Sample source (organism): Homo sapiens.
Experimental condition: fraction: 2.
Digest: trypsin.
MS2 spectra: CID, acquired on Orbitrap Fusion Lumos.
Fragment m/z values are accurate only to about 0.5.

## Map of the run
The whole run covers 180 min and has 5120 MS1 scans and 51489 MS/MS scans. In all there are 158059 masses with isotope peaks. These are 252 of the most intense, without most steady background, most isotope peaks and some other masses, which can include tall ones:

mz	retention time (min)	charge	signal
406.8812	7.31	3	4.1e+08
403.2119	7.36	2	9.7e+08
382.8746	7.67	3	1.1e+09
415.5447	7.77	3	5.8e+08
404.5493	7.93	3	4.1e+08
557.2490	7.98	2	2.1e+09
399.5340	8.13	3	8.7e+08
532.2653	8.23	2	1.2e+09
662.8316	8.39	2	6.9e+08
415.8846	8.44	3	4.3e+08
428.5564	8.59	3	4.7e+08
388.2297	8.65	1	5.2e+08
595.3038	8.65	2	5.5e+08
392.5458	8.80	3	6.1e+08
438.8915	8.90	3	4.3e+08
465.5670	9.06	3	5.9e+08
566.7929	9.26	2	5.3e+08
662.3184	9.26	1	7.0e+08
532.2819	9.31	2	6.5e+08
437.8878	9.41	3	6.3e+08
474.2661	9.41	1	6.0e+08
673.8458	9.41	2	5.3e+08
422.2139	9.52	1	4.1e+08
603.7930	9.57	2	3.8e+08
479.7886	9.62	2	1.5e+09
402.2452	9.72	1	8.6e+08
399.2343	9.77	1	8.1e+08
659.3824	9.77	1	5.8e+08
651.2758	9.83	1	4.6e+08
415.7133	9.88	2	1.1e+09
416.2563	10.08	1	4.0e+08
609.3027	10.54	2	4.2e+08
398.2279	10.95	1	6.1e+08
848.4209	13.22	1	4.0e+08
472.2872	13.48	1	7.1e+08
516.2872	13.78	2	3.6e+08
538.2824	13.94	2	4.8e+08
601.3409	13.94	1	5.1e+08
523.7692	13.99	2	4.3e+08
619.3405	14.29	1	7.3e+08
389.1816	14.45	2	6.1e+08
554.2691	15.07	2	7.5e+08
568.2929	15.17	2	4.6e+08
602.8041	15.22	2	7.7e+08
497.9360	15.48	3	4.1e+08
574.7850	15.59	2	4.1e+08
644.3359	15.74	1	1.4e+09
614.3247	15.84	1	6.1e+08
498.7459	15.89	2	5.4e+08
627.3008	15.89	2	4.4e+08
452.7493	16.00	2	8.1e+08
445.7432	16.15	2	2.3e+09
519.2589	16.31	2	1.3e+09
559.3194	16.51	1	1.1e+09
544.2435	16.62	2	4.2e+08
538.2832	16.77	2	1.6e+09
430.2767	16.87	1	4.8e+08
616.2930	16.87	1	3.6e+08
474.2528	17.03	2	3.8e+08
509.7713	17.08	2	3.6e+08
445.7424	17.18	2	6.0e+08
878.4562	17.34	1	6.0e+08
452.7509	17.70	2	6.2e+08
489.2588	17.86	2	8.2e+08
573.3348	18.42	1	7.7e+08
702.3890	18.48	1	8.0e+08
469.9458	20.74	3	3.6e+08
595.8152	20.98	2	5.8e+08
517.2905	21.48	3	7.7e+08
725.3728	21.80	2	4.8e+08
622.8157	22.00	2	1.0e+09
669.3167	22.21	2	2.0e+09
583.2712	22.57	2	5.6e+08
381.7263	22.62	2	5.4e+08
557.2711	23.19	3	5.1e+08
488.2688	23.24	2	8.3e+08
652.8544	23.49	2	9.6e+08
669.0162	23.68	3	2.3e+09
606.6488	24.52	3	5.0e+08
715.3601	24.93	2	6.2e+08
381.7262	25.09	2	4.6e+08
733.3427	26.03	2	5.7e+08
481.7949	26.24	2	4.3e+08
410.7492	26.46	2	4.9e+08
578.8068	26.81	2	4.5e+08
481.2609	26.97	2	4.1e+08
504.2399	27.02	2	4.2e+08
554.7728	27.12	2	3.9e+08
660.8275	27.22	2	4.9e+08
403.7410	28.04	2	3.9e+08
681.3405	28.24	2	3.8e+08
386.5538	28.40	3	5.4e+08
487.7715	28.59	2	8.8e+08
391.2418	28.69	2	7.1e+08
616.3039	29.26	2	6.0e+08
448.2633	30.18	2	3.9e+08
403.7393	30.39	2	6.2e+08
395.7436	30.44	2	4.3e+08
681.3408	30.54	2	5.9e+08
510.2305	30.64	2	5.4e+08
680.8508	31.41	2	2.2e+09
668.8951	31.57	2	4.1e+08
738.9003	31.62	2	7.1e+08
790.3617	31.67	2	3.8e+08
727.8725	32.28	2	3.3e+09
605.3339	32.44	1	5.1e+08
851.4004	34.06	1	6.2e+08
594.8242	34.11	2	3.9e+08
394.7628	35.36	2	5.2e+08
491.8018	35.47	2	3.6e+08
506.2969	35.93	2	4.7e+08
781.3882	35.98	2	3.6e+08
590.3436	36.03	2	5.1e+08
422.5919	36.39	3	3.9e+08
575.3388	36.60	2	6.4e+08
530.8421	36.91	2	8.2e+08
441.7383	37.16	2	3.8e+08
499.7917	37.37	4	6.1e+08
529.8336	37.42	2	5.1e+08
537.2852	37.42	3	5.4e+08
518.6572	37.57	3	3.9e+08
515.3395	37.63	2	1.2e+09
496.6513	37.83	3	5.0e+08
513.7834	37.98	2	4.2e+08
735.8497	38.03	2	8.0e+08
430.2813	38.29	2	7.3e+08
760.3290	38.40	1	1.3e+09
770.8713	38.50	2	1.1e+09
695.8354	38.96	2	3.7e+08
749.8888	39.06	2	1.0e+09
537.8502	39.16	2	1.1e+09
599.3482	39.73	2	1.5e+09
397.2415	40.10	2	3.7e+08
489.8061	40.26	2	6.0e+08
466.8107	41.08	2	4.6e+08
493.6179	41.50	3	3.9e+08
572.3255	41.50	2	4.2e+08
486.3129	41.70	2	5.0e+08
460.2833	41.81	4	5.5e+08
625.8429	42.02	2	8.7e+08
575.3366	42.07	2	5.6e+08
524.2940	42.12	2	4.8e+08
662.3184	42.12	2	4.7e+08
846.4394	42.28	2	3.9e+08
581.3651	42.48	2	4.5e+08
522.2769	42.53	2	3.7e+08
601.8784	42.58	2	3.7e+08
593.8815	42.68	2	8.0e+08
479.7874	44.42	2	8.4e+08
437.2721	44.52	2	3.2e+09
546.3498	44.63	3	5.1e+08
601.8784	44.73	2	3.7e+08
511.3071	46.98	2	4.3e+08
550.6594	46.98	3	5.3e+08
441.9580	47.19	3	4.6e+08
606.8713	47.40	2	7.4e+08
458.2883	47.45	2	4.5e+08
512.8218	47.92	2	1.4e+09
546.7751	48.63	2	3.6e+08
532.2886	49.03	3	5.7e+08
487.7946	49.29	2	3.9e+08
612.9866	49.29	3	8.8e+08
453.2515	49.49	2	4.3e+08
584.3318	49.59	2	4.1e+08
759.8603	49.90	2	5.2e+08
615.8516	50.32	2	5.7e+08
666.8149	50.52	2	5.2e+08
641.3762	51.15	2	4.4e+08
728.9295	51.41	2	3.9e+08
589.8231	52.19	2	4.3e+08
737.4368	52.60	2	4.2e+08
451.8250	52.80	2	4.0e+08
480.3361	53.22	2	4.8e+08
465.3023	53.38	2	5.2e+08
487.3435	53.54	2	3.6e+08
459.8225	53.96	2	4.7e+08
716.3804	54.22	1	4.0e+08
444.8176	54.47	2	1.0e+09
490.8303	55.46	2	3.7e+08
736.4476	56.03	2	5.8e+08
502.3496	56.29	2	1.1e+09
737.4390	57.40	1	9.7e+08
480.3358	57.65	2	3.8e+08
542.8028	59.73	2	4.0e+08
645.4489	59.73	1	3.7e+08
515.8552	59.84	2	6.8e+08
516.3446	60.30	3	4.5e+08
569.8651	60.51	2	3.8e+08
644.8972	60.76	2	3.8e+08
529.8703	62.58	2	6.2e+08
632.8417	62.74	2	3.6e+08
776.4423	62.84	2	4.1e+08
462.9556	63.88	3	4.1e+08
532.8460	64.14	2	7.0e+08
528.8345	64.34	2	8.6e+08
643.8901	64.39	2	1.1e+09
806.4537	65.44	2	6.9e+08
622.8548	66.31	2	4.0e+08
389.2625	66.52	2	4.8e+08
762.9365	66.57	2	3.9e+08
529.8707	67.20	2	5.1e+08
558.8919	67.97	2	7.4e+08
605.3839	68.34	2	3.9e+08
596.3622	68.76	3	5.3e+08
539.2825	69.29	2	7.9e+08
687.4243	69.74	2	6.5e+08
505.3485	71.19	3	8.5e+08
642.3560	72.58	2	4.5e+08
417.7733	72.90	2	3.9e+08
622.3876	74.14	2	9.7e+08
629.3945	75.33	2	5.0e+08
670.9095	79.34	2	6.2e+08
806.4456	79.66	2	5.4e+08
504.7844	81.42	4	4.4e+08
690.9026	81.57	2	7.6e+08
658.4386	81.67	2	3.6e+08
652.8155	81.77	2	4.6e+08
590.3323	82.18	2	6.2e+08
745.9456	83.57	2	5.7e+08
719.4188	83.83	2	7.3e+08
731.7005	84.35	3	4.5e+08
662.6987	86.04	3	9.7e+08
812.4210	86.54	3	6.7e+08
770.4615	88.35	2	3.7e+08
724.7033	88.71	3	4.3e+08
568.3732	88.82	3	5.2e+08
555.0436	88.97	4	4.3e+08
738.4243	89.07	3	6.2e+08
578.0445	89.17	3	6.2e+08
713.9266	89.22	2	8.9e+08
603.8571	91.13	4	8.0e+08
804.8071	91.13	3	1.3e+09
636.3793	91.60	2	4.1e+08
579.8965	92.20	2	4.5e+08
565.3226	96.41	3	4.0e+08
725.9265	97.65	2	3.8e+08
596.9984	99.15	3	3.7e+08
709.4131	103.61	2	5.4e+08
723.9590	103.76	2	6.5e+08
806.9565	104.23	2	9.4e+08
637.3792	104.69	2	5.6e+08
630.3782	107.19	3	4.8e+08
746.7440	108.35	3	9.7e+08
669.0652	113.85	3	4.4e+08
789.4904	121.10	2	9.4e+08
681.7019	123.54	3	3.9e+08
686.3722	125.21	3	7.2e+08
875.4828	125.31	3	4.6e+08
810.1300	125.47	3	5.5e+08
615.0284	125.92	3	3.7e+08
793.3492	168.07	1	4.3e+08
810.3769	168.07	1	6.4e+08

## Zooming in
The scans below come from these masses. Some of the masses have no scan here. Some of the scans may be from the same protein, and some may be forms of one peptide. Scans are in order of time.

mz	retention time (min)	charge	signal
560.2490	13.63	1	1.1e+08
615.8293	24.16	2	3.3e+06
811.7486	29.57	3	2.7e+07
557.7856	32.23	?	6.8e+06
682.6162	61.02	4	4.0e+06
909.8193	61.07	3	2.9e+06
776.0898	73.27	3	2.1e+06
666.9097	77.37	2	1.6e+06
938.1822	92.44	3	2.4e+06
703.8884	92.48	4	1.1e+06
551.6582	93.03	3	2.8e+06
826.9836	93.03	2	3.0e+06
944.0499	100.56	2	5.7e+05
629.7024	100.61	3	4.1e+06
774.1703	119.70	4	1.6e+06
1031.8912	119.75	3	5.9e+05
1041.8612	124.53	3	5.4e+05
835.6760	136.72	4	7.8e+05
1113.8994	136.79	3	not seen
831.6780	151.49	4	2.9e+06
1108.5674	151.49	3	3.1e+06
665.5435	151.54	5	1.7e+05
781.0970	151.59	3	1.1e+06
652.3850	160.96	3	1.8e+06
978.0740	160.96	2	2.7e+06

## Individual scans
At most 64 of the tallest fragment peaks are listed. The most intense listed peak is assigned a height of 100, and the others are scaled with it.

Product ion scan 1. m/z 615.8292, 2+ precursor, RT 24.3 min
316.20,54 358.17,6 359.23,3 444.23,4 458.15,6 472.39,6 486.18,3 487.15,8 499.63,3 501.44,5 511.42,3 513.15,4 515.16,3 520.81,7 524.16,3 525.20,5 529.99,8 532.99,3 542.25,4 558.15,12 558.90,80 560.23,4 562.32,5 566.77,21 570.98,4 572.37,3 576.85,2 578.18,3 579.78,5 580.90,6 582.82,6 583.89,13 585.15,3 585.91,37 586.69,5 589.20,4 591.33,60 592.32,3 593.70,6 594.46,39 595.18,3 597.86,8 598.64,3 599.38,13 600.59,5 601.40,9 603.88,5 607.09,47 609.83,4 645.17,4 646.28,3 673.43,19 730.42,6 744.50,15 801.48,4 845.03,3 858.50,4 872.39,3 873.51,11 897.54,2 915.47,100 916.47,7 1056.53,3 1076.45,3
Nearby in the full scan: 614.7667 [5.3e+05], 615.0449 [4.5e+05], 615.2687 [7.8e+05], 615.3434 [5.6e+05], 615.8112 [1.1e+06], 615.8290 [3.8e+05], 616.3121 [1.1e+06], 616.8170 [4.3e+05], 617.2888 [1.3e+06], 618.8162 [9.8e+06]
Assignment: [TMT6plex]-ELEEQPTR
Chance of being right: 0.50
Lower-ranked matches: none
Explained peaks: 872.39: y7, 472.39: b2, 601.40: b3, 730.42: b4, 858.50: b5, 1056.53: b7, 444.23: a2, 607.09: precursor-H2O 2+

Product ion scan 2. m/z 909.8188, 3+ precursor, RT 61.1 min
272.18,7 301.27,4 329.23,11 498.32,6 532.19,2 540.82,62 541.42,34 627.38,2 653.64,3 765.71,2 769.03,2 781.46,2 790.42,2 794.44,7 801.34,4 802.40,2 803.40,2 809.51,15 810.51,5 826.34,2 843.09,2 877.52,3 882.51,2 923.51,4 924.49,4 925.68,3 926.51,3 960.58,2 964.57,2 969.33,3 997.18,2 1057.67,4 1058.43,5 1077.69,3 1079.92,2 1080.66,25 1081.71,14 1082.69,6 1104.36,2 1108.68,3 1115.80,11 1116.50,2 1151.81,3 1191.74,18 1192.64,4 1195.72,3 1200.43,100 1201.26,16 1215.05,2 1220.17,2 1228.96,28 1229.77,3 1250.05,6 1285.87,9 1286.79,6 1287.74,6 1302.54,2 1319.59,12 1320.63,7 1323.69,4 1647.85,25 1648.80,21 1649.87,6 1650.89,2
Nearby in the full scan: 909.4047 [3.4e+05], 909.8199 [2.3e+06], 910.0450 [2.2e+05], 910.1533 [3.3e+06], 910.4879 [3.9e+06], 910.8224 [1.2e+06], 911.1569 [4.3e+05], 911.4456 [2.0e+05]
Assignment: [TMT6plex]-VPSGGYSSINNVQDPQK[TMT6plex]PEPR
Chance of being right: 0.99
Lower-ranked matches: none
Explained peaks: 272.18: y2, 498.32: y4, 1080.66: y7, 540.82: y7 2+, 1195.72: y8, 1323.69: y9, 769.03: y11 2+, 882.51: y13 2+, 1151.81: y19 2+, 1200.43: y20 2+, 329.23: b1, 627.38: b5, 790.42: b6, 877.52: b7, 964.57: b8, 1077.69: b9, 1191.74: b10, 1647.85: b14, 1115.80: b17 2+, 1228.96: b19 2+, 960.58: y15-H2O 2+, 301.27: a1, 1081.71: y7 isotope, 1192.64: b10 isotope, 1648.80: b14 isotope

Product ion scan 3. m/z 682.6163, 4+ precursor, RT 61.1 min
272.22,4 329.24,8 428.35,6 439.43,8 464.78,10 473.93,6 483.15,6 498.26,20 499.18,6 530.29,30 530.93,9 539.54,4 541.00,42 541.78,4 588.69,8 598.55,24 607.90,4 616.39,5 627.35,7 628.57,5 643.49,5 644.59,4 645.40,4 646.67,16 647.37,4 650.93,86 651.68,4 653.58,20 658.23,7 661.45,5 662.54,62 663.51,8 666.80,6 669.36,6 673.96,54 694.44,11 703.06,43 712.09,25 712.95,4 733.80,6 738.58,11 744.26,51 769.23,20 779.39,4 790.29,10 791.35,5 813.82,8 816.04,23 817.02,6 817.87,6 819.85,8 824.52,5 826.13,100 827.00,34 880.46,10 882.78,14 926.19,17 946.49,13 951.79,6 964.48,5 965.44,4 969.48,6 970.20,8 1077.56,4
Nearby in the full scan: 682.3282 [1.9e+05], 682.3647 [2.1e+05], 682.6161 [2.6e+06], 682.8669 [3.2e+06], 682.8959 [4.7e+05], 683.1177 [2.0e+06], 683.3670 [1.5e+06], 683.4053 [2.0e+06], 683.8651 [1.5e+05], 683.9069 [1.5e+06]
The same neutral mass as scan 2, in a different charge state and at about the same time. Recurring here: scan 2's b6, b8, b9, y2, y4, y7 2+, y11 2+ and y13 2+.
Assignment: [TMT6plex]-VPSGGYSSINNVQDPQK[TMT6plex]PEPR
Chance of being right: 0.99
Lower-ranked matches: none
Explained peaks: 272.22: y2, 498.26: y4, 541.00: y7 2+, 598.55: y8 2+, 662.54: y9 2+, 712.09: y10 2+, 769.23: y11 2+, 826.13: y12 2+, 882.78: y13 2+, 926.19: y14 2+, 969.48: y15 2+, 329.24: b1, 627.35: b5, 790.29: b6, 439.43: b7 2+, 964.48: b8, 1077.56: b9, 653.58: b11 2+, 703.06: b12 2+, 824.52: b14 2+, 946.49: b8-H2O, 499.18: y4 isotope, 791.35: b6 isotope, 965.44: b8 isotope

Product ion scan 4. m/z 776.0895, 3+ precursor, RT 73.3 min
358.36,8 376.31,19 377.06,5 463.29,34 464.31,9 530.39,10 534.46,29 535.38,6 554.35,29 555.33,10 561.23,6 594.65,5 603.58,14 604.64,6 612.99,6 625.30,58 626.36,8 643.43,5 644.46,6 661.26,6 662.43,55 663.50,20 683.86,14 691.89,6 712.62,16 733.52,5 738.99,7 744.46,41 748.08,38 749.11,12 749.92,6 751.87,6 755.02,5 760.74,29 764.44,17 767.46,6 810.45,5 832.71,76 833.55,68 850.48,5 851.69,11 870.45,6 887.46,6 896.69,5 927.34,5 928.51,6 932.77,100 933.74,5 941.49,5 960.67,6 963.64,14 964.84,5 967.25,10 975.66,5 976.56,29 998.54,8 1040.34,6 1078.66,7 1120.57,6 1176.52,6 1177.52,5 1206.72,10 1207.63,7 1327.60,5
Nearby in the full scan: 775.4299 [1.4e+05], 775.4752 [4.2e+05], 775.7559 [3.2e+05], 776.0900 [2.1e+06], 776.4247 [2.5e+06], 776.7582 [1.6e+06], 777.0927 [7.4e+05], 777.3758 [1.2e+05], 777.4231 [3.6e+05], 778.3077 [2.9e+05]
Assignment: [TMT6plex]-QPVAPGALDGAC[Carbamidomethyl]GAGIQASK[TMT6plex]
Chance of being right: 0.99
Lower-ranked matches: none
Explained peaks: 376.31: y1, 463.29: y2, 534.46: y3, 662.43: y4, 960.67: y8, 1120.57: y9, 851.69: y16 2+, 554.35: b3, 850.48: b7, 963.64: b8, 1078.66: b9, 1206.72: b11, 683.86: b12 2+, 712.62: b13 2+, 748.08: b14 2+, 932.77: b18 2+, 644.46: y4-H2O, 767.46: b15-H2O 2+, 967.25: b19-H2O 2+, 625.30: y11 2+ or b4, 832.71: y6 or b16 2+, 464.31: y2 isotope, 535.38: y3 isotope, 555.33: b3 isotope, 663.50: y4 isotope, 1207.63: b11 isotope

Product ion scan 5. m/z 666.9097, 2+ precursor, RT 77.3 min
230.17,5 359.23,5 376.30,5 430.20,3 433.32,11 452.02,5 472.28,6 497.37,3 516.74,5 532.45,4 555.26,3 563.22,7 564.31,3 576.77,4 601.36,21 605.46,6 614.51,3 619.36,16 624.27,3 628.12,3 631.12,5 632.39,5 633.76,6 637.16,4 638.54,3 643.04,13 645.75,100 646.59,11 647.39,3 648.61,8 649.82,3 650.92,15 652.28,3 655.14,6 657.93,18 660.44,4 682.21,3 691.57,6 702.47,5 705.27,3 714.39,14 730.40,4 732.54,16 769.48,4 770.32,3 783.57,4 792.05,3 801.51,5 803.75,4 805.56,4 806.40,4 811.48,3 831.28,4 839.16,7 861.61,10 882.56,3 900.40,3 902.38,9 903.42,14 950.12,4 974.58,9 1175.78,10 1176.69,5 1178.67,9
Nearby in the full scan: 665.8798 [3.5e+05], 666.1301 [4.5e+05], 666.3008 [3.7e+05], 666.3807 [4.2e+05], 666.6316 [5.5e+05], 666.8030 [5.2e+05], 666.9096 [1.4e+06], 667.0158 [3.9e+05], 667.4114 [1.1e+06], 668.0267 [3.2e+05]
Assignment: [TMT6plex]-ELEISVGK[TMT6plex]
Chance of being right: 0.99
Lower-ranked matches: none
Explained peaks: 376.30: y1, 433.32: y2, 532.45: y3, 619.36: y4, 732.54: y5, 861.61: y6, 974.58: y7, 472.28: b2, 601.36: b3, 714.39: b4, 801.51: b5, 882.56: b6-H2O, 657.93: precursor-H2O 2+

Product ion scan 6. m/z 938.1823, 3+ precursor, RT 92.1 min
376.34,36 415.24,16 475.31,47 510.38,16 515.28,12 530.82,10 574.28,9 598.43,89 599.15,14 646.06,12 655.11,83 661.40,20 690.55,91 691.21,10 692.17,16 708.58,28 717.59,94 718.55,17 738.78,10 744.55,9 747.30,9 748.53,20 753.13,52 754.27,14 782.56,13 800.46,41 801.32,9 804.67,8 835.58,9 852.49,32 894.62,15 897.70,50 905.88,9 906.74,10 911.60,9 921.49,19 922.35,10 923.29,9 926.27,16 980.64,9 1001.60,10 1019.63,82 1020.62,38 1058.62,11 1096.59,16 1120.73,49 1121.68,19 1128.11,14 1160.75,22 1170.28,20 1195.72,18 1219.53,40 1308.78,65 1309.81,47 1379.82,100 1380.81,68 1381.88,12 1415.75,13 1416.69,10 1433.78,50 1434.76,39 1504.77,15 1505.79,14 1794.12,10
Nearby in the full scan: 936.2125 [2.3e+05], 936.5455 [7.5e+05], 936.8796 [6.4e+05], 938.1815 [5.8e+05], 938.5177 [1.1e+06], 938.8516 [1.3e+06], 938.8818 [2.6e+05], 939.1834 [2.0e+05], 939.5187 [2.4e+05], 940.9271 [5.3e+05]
Assignment: [TMT6plex]-GLDPSTPAQVIAPSETPSSSSVVK[TMT6plex]
Chance of being right: 0.99
Lower-ranked matches: none
Explained peaks: 376.34: y1, 475.31: y2, 661.40: y4, 748.53: y5, 835.58: y6, 1019.63: y8, 510.38: y8 2+, 1120.73: y9, 1433.78: y12, 717.59: y12 2+, 1504.77: y13, 753.13: y13 2+, 515.28: b3, 800.46: b6, 1096.59: b9, 1195.72: b10, 598.43: b10 2+, 1308.78: b11, 655.11: b11 2+, 1379.82: b12, 690.55: b12 2+, 1794.12: b16, 897.70: b16 2+, 1219.53: b23 2+, 1001.60: y8-H2O, 708.58: y12-H2O 2+, 980.64: b18-H2O 2+, 1160.75: b22-H2O 2+, 782.56: b14 2+ or b6-H2O, 801.32: b6 isotope, 1020.62: y8 isotope, 1121.68: y9 isotope, 1309.81: b11 isotope, 1380.81: b12 isotope, 1434.76: y12 isotope, 1505.79: y13 isotope

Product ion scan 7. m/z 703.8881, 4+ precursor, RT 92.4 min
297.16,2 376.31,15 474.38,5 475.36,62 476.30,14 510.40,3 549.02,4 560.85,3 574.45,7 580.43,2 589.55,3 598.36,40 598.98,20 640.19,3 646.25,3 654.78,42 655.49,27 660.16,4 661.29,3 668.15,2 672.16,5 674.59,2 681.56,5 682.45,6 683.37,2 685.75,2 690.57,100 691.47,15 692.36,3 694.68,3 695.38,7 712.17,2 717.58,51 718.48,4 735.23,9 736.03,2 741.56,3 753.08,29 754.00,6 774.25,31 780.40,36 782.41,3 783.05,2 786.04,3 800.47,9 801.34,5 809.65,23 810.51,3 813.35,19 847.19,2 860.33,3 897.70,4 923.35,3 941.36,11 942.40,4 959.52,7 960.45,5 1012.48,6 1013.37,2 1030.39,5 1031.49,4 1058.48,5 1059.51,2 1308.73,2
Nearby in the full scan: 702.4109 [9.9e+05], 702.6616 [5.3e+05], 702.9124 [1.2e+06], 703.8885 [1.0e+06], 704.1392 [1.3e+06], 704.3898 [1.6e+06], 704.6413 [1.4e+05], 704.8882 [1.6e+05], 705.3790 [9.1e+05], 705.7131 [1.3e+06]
Same neutral mass as scan 6, in a different charge state and at about the same time. Shared peaks include scan 6's b6, b10 2+, b11, b12 2+, y1, y2, y12 2+ and y13 2+.
Assignment: [TMT6plex]-GLDPSTPAQVIAPSETPSSSSVVK[TMT6plex]
Chance of being right: 0.99
Lower-ranked matches: none
Explained peaks: 376.31: y1, 475.36: y2, 574.45: y3, 717.58: y12 2+, 753.08: y13 2+, 809.65: y14 2+, 800.47: b6, 598.36: b10 2+, 1308.73: b11, 690.57: b12 2+, 847.19: b15 2+, 476.30: y2 isotope, 801.34: b6 isotope

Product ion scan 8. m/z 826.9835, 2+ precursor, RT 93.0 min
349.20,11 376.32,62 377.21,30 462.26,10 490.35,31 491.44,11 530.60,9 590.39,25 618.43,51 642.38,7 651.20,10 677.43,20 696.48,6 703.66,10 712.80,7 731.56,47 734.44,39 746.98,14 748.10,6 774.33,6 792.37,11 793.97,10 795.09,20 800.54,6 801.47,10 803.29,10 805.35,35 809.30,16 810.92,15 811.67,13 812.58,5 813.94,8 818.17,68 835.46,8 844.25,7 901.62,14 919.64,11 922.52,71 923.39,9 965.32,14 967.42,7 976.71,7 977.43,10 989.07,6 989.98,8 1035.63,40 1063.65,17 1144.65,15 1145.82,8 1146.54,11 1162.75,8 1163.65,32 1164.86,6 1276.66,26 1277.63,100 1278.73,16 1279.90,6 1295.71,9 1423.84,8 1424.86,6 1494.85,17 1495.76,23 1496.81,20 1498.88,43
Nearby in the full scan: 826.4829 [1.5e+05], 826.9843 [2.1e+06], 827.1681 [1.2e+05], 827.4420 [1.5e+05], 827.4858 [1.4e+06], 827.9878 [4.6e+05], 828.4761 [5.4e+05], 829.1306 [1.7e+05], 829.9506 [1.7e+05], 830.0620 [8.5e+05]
Assignment: [TMT6plex]-FLQLSTGSVDK[TMT6plex]
Chance of being right: 0.99
Lower-ranked matches: none
Explained peaks: 376.32: y1, 677.43: y4, 734.44: y5, 835.46: y6, 922.52: y7, 1035.63: y8, 1163.65: y9, 1276.66: y10, 377.21: b1, 490.35: b2, 618.43: b3, 731.56: b4, 919.64: b6, 976.71: b7, 1063.65: b8, 1162.75: b9, 1277.63: b10, 1146.54: y9-NH3, 800.54: b5-H2O, 801.47: b5-NH3, 901.62: b6-H2O, 1144.65: b9-H2O, 349.20: a1, 590.39: y3 or a3, 818.17: precursor-H2O 2+, 923.39: y7 isotope, 1145.82: b9-H2O isotope, 1278.73: b10 isotope

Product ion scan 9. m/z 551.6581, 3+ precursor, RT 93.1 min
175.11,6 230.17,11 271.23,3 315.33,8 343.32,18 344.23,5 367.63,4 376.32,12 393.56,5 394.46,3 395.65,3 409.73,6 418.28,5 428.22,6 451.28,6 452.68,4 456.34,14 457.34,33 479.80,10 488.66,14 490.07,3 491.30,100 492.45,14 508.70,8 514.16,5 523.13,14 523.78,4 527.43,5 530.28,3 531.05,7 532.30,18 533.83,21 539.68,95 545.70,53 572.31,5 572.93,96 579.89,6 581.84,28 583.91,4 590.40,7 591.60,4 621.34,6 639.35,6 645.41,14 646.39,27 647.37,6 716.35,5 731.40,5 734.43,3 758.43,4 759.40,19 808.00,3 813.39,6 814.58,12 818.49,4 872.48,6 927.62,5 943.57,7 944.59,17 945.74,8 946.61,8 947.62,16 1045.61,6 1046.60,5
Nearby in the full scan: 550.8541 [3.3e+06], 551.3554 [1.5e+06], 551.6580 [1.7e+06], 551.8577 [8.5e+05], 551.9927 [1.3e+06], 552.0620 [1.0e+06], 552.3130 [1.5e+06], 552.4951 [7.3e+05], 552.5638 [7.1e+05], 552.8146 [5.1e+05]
Same neutral mass as scan 8, at another charge and at about the same time. The peaks in common include scan 8's b4, y1 and y5.
Assignment: [TMT6plex]-FLQLSTGSVDK[TMT6plex]
Chance of being right: 0.90
Lower-ranked matches: [TMT6plex]-LLDLYESVDK[TMT6plex] (0.10)
The fragments do not clearly separate these candidates.
Explained peaks, taking the likeliest candidate: 376.32: y1, 491.30: y2, 734.43: y5, 367.63: y5 2+, 418.28: y6 2+, 731.40: b4, 818.49: b5, 488.66: b7 2+, 532.30: b8 2+, 581.84: b9 2+, 572.31: y3-H2O, 479.80: b7-H2O 2+, 1045.61: b8-H2O, 572.93: b9-H2O 2+, 545.70: precursor-H2O 3+, 492.45: y2 isotope

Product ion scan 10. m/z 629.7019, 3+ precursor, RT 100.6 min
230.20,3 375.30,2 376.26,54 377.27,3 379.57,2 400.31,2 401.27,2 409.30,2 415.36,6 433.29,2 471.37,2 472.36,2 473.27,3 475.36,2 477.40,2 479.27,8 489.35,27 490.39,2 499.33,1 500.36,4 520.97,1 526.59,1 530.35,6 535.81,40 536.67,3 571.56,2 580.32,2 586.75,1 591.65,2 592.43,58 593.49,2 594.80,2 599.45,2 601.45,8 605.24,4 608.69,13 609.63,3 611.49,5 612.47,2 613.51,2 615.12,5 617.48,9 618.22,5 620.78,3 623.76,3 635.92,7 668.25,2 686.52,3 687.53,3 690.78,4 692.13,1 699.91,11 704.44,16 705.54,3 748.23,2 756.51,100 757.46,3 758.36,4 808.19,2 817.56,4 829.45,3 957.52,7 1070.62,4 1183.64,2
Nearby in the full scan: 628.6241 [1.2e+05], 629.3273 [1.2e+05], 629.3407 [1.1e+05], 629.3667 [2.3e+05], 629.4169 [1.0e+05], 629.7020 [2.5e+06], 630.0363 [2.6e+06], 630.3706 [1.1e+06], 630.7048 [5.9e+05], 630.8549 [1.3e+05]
Assignment: [TMT6plex]-AAEQEAQLLSQLK[TMT6plex]
Chance of being right: 0.99
Lower-ranked matches: none
Explained peaks: 376.26: y1, 489.35: y2, 617.48: y3, 704.44: y4, 817.56: y5, 758.36: b5, 829.45: b6, 415.36: b6 2+, 957.52: b7, 479.27: b7 2+, 1070.62: b8, 535.81: b8 2+, 1183.64: b9, 592.43: b9 2+, 635.92: b10 2+, 699.91: b11 2+, 756.51: b12 2+, 599.45: y3-H2O, 686.52: y4-H2O, 473.27: a3, 377.27: y1 isotope, 490.39: y2 isotope, 705.54: y4 isotope

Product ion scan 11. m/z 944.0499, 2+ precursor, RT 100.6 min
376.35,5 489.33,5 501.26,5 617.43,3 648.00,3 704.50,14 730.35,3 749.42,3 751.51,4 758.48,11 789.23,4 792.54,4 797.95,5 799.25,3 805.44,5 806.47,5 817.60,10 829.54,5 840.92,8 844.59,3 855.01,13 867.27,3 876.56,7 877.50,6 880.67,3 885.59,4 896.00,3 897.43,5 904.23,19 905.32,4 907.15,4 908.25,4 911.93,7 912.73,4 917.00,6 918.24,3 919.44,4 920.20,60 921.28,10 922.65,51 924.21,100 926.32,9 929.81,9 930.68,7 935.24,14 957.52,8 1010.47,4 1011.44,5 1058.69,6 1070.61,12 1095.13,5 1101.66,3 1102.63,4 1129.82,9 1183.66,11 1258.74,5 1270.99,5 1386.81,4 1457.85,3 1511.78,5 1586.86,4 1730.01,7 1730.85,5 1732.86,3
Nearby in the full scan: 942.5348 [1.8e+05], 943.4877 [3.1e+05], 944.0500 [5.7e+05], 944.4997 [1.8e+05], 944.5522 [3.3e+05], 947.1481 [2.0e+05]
The same neutral mass as scan 10, in a different charge state and at about the same time. The peaks in common include that scan's b7, b8, b9, y1, y2, y3, y4 and y5.
Assignment: [TMT6plex]-AAEQEAQLLSQLK[TMT6plex]
Chance of being right: 0.99
Lower-ranked matches: none
Explained peaks: 376.35: y1, 489.33: y2, 617.43: y3, 704.50: y4, 817.60: y5, 1058.69: y7, 1129.82: y8, 1258.74: y9, 1386.81: y10, 1586.86: y12, 501.26: b3, 829.54: b6, 957.52: b7, 1070.61: b8, 1183.66: b9, 1511.78: b12, 730.35: a5, 758.48: b5 or y11 2+, 935.24: precursor-H2O 2+

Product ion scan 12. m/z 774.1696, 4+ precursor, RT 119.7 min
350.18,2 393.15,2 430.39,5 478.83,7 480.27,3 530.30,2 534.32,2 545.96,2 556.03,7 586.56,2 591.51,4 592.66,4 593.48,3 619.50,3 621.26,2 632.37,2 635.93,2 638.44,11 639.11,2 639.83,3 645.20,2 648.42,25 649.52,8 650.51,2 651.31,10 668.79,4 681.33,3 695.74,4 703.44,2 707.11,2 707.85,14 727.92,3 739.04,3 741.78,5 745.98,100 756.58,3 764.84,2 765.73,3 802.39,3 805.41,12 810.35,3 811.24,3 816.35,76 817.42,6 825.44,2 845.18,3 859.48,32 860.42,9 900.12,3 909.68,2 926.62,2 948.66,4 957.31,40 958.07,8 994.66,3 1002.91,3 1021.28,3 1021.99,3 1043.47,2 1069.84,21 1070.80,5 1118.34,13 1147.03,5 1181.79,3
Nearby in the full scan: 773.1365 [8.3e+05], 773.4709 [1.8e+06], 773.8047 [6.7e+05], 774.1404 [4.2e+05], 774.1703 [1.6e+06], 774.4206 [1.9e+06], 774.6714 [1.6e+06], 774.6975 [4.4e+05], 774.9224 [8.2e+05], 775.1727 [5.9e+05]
Assignment: [TMT6plex]-YSPAPGGPPGAPTELLQQLEAEEK[TMT6plex]R
Chance of being right: 0.90
Lower-ranked matches: none
Explained peaks: 957.31: y14 2+, 638.44: y14 3+, 1021.28: y16 2+, 1069.84: y17 2+, 1118.34: y18 2+, 816.35: y21 3+, 393.15: b1, 480.27: b2, 648.42: b4, 802.39: b6, 859.48: b7, 707.85: y17-NH3 3+ or y17-H2O 3+, 745.98: y18 3+ or b14-H2O 2+, 649.52: b4 isotope, 860.42: b7 isotope

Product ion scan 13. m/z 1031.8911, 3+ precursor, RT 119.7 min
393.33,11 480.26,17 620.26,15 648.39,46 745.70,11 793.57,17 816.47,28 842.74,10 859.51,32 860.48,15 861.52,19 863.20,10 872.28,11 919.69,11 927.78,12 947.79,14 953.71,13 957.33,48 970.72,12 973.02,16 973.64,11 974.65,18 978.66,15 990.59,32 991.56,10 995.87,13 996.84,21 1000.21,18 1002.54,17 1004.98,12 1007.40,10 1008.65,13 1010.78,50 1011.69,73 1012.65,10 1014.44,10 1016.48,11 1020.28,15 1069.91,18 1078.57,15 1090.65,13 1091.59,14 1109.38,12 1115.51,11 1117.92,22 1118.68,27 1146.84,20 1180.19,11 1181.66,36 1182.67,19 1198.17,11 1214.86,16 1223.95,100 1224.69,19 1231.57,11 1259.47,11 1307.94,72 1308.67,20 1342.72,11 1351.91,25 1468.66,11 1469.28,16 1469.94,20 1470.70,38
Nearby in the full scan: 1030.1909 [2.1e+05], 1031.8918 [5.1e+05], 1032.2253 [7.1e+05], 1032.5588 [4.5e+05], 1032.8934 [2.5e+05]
The same neutral mass as scan 12, at another charge and at about the same time. Recurring here: scan 12's b1, b2, b4, b7, y14 2+, y17 2+ and y21 3+.
Assignment: [TMT6plex]-YSPAPGGPPGAPTELLQQLEAEEK[TMT6plex]R
Chance of being right: 0.99
Lower-ranked matches: none
Explained peaks: 861.52: y5, 990.59: y6, 793.57: y11 2+, 957.33: y14 2+, 1069.91: y17 2+, 1146.84: y19 2+, 1223.95: y21 2+, 816.47: y21 3+, 1259.47: y22 2+, 1307.94: y23 2+, 393.33: b1, 480.26: b2, 648.39: b4, 859.51: b7, 1181.66: b11, 860.48: b7 isotope, 991.56: y6 isotope, 1182.67: b11 isotope

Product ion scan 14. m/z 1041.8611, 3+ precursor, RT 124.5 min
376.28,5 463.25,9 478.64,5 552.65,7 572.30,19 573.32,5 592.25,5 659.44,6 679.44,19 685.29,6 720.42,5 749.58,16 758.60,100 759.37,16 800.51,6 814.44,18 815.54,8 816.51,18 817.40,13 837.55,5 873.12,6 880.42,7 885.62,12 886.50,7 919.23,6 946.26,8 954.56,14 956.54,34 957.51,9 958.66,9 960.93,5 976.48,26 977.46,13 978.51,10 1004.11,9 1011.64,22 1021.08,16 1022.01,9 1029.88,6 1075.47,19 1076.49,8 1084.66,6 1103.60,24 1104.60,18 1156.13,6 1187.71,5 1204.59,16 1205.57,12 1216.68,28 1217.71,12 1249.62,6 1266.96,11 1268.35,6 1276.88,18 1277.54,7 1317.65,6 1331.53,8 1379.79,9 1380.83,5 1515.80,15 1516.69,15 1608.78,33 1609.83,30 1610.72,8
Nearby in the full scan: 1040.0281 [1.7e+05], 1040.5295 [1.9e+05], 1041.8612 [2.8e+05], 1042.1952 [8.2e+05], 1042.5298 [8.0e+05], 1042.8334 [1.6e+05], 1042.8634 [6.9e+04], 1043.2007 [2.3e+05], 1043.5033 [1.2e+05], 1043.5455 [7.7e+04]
Assignment: [TMT6plex]-INDLEAAFIYNDPTLEVC[Carbamidomethyl]HSESK[TMT6plex]
Chance of being right: 0.99
Lower-ranked matches: none
Explained peaks: 376.28: y1, 463.25: y2, 592.25: y3, 679.44: y4, 816.51: y5, 976.48: y6, 1075.47: y7, 1204.59: y8, 1317.65: y9, 659.44: y9 2+, 1515.80: y11, 758.60: y11 2+, 873.12: y13 2+, 954.56: y14 2+, 1084.66: y16 2+, 1276.88: y20 2+, 572.30: b3, 685.29: b4, 814.44: b5, 885.62: b6, 956.54: b7, 1103.60: b8, 1216.68: b9, 1379.79: b10, 1608.78: b12, 1266.96: b20 2+, 1331.53: b21 2+, 749.58: y11-H2O 2+, 573.32: b3 isotope, 815.54: b5 isotope, 886.50: b6 isotope, 957.51: b7 isotope, 977.46: y6 isotope, 1076.49: y7 isotope, 1104.60: b8 isotope, 1205.57: y8 isotope, 1217.71: b9 isotope, 1380.83: b10 isotope, 1516.69: y11 isotope, 1609.83: b12 isotope

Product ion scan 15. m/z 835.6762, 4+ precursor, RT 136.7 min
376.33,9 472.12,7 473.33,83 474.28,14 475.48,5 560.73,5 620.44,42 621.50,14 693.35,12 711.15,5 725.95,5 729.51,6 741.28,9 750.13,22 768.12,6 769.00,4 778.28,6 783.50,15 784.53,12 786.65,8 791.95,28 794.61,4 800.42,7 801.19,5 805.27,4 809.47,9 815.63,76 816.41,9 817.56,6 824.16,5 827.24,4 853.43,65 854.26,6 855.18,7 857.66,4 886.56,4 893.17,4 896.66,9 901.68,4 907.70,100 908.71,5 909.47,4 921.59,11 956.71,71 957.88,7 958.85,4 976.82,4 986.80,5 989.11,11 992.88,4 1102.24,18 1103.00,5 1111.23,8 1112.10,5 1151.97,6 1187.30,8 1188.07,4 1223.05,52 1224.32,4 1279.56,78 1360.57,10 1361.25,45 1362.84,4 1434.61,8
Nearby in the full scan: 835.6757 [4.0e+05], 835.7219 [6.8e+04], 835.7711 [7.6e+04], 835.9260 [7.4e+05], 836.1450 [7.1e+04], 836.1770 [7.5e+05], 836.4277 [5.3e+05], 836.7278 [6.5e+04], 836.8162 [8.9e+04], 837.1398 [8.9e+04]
Assignment: [TMT6plex]-HLGADGVYLDDLTDM[Oxidation]DPEVAALYFPK[TMT6plex]
Chance of being right: 0.99
Lower-ranked matches: none
Explained peaks: 376.33: y1, 473.33: y2, 620.44: y3, 783.50: y4, 896.66: y5, 921.59: y14 2+, 693.35: b11 2+, 750.13: b12 2+, 800.42: b13 2+, 989.11: b16 2+, 1102.24: b18 2+, 1187.30: b20 2+, 1223.05: b21 2+, 1279.56: b22 2+, 1360.57: b23 2+, 474.28: y2 isotope, 621.50: y3 isotope

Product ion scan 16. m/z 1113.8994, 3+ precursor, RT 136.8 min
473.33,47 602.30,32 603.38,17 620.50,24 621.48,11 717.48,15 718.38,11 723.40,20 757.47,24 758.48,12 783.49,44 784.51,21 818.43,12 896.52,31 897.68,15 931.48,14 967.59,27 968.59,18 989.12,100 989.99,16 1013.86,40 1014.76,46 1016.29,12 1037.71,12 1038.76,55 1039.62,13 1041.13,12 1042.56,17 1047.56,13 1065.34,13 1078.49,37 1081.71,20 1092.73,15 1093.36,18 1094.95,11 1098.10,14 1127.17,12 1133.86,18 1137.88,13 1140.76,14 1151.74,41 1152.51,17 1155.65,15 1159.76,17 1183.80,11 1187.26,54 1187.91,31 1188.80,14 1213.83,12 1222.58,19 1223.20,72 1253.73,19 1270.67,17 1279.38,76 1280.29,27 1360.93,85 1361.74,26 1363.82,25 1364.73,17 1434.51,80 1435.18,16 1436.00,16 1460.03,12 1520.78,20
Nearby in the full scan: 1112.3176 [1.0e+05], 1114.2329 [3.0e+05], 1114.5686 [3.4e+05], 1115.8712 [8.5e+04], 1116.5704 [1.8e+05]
Same neutral mass as scan 15, in a different charge state and at about the same time. Recurring here: that scan's b16 2+, b20 2+, b22 2+, b23 2+, y2, y3, y4 and y5.
Assignment: [TMT6plex]-HLGADGVYLDDLTDM[Oxidation]DPEVAALYFPK[TMT6plex]
Chance of being right: 0.99
Lower-ranked matches: none
Explained peaks: 473.33: y2, 620.50: y3, 783.49: y4, 896.52: y5, 967.59: y6, 1038.76: y7, 1363.82: y10, 723.40: b5, 1042.56: b8, 1155.65: b9, 1270.67: b10, 931.48: b15 2+, 989.12: b16 2+, 1037.71: b17 2+, 1151.74: b19 2+, 1187.26: b20 2+, 1279.38: b22 2+, 1360.93: b23 2+, 1434.51: b24 2+, 1140.76: y18-H2O 2+, 1213.83: b21-H2O 2+, 1093.36: y17 2+ or b18-H2O 2+, 621.48: y3 isotope, 784.51: y4 isotope, 897.68: y5 isotope, 968.59: y6 isotope, 1039.62: y7 isotope, 1364.73: y10 isotope

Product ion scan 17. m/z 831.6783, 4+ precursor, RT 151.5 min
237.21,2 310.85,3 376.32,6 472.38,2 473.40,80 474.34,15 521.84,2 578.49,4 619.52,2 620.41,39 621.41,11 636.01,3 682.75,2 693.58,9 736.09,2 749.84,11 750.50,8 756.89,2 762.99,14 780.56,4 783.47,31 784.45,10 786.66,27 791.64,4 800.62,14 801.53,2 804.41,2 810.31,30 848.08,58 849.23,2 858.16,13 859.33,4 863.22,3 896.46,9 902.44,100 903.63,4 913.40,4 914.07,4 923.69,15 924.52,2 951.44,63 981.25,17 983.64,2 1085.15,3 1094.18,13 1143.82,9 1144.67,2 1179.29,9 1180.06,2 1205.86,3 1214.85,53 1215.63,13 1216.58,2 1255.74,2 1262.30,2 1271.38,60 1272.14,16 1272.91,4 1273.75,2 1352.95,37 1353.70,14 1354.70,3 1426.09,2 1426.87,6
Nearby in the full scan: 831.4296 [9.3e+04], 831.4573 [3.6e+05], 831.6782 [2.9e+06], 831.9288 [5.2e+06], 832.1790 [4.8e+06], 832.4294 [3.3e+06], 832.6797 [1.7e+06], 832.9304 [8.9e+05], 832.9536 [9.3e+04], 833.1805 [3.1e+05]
Relative to scan 15, the neutral mass is about 15.99 Da lighter. The peaks in common include that scan's b11 2+, b12 2+, b13 2+, y1, y2, y3, y4 and y5. Shifted by that mass, divided by the ion's charge: that scan's b16 2+ to 981.25, b18 2+ to 1094.18, b20 2+ to 1179.29, b21 2+ to 1214.85, b22 2+ to 1271.38.
Assignment: [TMT6plex]-HLGADGVYLDDLTDMDPEVAALYFPK[TMT6plex]
Chance of being right: 0.99
Lower-ranked matches: none
Explained peaks: 376.32: y1, 473.40: y2, 620.41: y3, 310.85: y3 2+, 783.47: y4, 896.46: y5, 682.75: y10 2+, 863.22: y13 2+, 913.40: y14 2+, 780.56: b6, 578.49: b9 2+, 636.01: b10 2+, 693.58: b11 2+, 749.84: b12 2+, 800.62: b13 2+, 858.16: b14 2+, 923.69: b15 2+, 981.25: b16 2+, 1094.18: b18 2+, 1143.82: b19 2+, 1179.29: b20 2+, 1214.85: b21 2+, 1271.38: b22 2+, 1352.95: b23 2+, 791.64: b13-H2O 2+, 474.34: y2 isotope, 621.41: y3 isotope, 784.45: y4 isotope

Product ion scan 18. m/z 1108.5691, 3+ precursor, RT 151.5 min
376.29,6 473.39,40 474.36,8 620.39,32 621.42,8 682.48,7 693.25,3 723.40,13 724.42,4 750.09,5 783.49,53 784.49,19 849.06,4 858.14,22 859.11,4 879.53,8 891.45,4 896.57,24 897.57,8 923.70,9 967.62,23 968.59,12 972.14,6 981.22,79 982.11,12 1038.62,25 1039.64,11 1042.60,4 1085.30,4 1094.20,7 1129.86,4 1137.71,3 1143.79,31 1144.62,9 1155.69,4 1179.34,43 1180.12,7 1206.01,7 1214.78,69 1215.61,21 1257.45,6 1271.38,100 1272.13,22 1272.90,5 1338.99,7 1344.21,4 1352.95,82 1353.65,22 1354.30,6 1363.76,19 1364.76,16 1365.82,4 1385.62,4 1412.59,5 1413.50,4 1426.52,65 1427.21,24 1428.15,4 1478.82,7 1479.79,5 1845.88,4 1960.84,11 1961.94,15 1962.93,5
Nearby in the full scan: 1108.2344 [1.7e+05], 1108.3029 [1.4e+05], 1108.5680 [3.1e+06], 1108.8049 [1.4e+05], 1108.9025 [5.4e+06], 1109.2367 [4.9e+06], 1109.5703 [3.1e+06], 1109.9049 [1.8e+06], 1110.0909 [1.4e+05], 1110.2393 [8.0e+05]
The same neutral mass as scan 17, at another charge and at about the same time. Recurring here: scan 17's b22 2+, b23 2+, y1, y2, y3, y4, y5 and y10 2+.
Assignment: [TMT6plex]-HLGADGVYLDDLTDMDPEVAALYFPK[TMT6plex]
Chance of being right: 0.99
Lower-ranked matches: none
Explained peaks: 376.29: y1, 473.39: y2, 620.39: y3, 783.49: y4, 896.57: y5, 967.62: y6, 1038.62: y7, 1137.71: y8, 1363.76: y10, 682.48: y10 2+, 1478.82: y11, 723.40: b5, 1042.60: b8, 1155.69: b9, 1385.62: b11, 750.09: b12 2+, 858.14: b14 2+, 1845.88: b15, 923.70: b15 2+, 1960.84: b16, 981.22: b16 2+, 1094.20: b18 2+, 1143.79: b19 2+, 1179.34: b20 2+, 1214.78: b21 2+, 1271.38: b22 2+, 1352.95: b23 2+, 1426.52: b24 2+, 849.06: b14-H2O 2+, 972.14: b16-H2O 2+, 474.36: y2 isotope, 621.42: y3 isotope, 724.42: b5 isotope, 784.49: y4 isotope, 897.57: y5 isotope, 968.59: y6 isotope, 1039.64: y7 isotope, 1364.76: y10 isotope, 1479.79: y11 isotope, 1961.94: b16 isotope

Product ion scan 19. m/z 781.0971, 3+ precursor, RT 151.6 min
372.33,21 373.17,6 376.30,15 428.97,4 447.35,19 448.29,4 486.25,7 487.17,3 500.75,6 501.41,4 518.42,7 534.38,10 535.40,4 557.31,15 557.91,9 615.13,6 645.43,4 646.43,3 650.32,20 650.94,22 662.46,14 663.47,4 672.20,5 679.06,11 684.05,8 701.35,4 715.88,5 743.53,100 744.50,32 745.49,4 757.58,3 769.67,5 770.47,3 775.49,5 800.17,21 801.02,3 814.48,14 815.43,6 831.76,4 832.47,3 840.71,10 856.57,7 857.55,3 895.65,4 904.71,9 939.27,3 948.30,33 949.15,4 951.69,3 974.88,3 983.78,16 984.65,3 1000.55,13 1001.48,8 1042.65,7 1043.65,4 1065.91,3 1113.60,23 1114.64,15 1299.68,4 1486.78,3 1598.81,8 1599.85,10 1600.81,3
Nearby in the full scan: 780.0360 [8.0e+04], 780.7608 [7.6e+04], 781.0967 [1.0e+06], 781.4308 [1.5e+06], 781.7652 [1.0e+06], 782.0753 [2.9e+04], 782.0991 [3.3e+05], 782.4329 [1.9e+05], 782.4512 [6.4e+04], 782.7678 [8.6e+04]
Assignment: [TMT6plex]-NPEMLWLWGELPQAAK[TMT6plex]
Chance of being right: 0.99
Lower-ranked matches: none
Explained peaks: 376.30: y1, 447.35: y2, 518.42: y3, 743.53: y5, 372.33: y5 2+, 856.57: y6, 428.97: y6 2+, 1042.65: y8, 615.13: y9 2+, 701.35: b4, 814.48: b5, 1000.55: b6, 1113.60: b7, 557.31: b7 2+, 1299.68: b8, 650.32: b8 2+, 679.06: b9 2+, 1598.81: b11, 800.17: b11 2+, 948.30: b14 2+, 983.78: b15 2+, 662.46: y10-H2O 2+, 448.29: y2 isotope, 744.50: y5 isotope, 815.43: b5 isotope, 857.55: y6 isotope, 1001.48: b6 isotope, 1043.65: y8 isotope, 1114.64: b7 isotope

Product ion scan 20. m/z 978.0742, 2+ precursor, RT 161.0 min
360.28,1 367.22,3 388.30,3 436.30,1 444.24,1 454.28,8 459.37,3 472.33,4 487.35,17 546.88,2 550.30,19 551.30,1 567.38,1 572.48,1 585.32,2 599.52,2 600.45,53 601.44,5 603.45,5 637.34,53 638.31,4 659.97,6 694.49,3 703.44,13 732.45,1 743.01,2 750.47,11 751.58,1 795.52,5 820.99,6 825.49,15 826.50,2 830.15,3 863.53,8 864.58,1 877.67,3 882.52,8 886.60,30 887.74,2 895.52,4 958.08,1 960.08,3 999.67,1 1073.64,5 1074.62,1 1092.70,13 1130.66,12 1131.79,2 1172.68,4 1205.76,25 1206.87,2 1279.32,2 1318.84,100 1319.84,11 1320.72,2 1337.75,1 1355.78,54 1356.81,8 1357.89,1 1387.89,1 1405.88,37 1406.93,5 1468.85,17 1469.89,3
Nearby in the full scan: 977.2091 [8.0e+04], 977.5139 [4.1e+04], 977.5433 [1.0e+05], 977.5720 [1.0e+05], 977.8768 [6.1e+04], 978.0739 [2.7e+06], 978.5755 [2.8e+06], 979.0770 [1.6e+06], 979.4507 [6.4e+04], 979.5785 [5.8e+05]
Assignment: [TMT6plex]-GTVLPQGPLLLSPSSLF
Chance of being right: 0.99
Lower-ranked matches: none
Explained peaks: 550.30: y5, 637.34: y6, 750.47: y7, 863.53: y8, 1073.64: y10, 1130.66: y11, 1355.78: y13, 1468.85: y14, 388.30: b2, 487.35: b3, 600.45: b4, 825.49: b6, 882.52: b7, 1092.70: b9, 1205.76: b10, 1318.84: b11, 1405.88: b12, 1387.89: b12-H2O, 360.28: a2, 459.37: a3, 551.30: y5 isotope, 601.44: b4 isotope, 638.31: y6 isotope, 751.58: y7 isotope, 826.50: b6 isotope, 1131.79: y11 isotope, 1206.87: b10 isotope, 1319.84: b11 isotope, 1356.81: y13 isotope, 1406.93: b12 isotope, 1469.89: y14 isotope

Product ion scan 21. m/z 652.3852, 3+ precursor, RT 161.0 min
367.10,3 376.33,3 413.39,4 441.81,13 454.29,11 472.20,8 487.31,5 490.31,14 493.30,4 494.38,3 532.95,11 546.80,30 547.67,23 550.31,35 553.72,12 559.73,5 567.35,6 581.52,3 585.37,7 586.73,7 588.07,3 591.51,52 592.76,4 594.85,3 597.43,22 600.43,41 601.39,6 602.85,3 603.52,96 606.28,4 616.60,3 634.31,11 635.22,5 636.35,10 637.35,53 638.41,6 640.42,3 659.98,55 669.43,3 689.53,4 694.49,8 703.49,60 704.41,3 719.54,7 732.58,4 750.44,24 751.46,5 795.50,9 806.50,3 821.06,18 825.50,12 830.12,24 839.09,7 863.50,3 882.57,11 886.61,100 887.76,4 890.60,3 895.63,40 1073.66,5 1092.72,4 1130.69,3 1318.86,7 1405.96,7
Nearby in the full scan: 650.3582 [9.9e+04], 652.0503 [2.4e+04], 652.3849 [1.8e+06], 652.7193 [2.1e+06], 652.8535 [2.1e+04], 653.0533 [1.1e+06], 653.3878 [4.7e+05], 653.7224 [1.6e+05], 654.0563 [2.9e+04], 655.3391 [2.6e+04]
Same neutral mass as scan 20, in a different charge state and at about the same time. Recurring here: that scan's b11, b12, y5, y6, y7, y8, y10 and y11.
Assignment: [TMT6plex]-GTVLPQGPLLLSPSSLF
Chance of being right: 0.99
Lower-ranked matches: none
Explained peaks: 550.31: y5, 637.35: y6, 750.44: y7, 863.50: y8, 1073.66: y10, 1130.69: y11, 487.31: b3, 600.43: b4, 825.50: b6, 882.57: b7, 441.81: b7 2+, 490.31: b8 2+, 1092.72: b9, 546.80: b9 2+, 603.52: b10 2+, 1318.86: b11, 659.98: b11 2+, 1405.96: b12, 703.49: b12 2+, 795.50: b14 2+, 839.09: b15 2+, 895.63: b16 2+, 694.49: b12-H2O 2+, 830.12: b15-H2O 2+, 886.61: b16-H2O 2+, 601.39: b4 isotope, 638.41: y6 isotope, 751.46: y7 isotope

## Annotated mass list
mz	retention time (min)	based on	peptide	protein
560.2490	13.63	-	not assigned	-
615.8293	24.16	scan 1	[TMT6plex]-ELEEQPTR (only a guess)	KAT6A, if the peptide is right
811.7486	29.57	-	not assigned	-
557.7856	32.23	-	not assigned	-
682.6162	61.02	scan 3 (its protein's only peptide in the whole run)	[TMT6plex]-VPSGGYSSINNVQDPQK[TMT6plex]PEPR	MAN1B1 (rests on one peptide)
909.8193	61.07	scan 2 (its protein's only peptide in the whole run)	[TMT6plex]-VPSGGYSSINNVQDPQK[TMT6plex]PEPR	MAN1B1 (rests on one peptide)
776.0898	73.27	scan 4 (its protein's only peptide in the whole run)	[TMT6plex]-QPVAPGALDGAC[Carbamidomethyl]GAGIQASK[TMT6plex]	GLI3 (rests on one peptide)
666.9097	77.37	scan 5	[TMT6plex]-ELEISVGK[TMT6plex]	KAT6A
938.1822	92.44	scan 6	[TMT6plex]-GLDPSTPAQVIAPSETPSSSSVVK[TMT6plex]	LPIN1
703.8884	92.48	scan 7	[TMT6plex]-GLDPSTPAQVIAPSETPSSSSVVK[TMT6plex]	LPIN1
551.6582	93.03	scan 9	[TMT6plex]-FLQLSTGSVDK[TMT6plex]	CNOT4
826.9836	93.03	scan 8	[TMT6plex]-FLQLSTGSVDK[TMT6plex]	CNOT4
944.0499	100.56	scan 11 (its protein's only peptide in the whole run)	[TMT6plex]-AAEQEAQLLSQLK[TMT6plex]	NEK4 (rests on one peptide)
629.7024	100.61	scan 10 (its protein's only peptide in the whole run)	[TMT6plex]-AAEQEAQLLSQLK[TMT6plex]	NEK4 (rests on one peptide)
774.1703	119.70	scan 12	[TMT6plex]-YSPAPGGPPGAPTELLQQLEAEEK[TMT6plex]R	EVPL
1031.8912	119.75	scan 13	[TMT6plex]-YSPAPGGPPGAPTELLQQLEAEEK[TMT6plex]R	EVPL
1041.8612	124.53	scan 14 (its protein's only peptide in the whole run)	[TMT6plex]-INDLEAAFIYNDPTLEVC[Carbamidomethyl]HSESK[TMT6plex]	TAF2 (rests on one peptide)
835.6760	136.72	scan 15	[TMT6plex]-HLGADGVYLDDLTDM[Oxidation]DPEVAALYFPK[TMT6plex]	LPIN1
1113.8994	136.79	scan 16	[TMT6plex]-HLGADGVYLDDLTDM[Oxidation]DPEVAALYFPK[TMT6plex]	LPIN1
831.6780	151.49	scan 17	[TMT6plex]-HLGADGVYLDDLTDMDPEVAALYFPK[TMT6plex]	LPIN1
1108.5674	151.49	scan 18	[TMT6plex]-HLGADGVYLDDLTDMDPEVAALYFPK[TMT6plex]	LPIN1
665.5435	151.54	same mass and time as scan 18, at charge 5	[TMT6plex]-HLGADGVYLDDLTDMDPEVAALYFPK[TMT6plex]	LPIN1
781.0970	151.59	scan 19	[TMT6plex]-NPEMLWLWGELPQAAK[TMT6plex]	LPIN1
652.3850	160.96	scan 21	[TMT6plex]-GTVLPQGPLLLSPSSLF	LPIN1
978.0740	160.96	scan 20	[TMT6plex]-GTVLPQGPLLLSPSSLF	LPIN1

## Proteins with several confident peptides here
- Scans 6, 7, 15, 16, 17, 18, 19, 20 and 21: 4 peptides of Phosphatidate phosphatase LPIN1 (LPIN1, Q14693). These scans cover residues 130-153, 268-283, 391-416 and 744-760 of its 890 residues.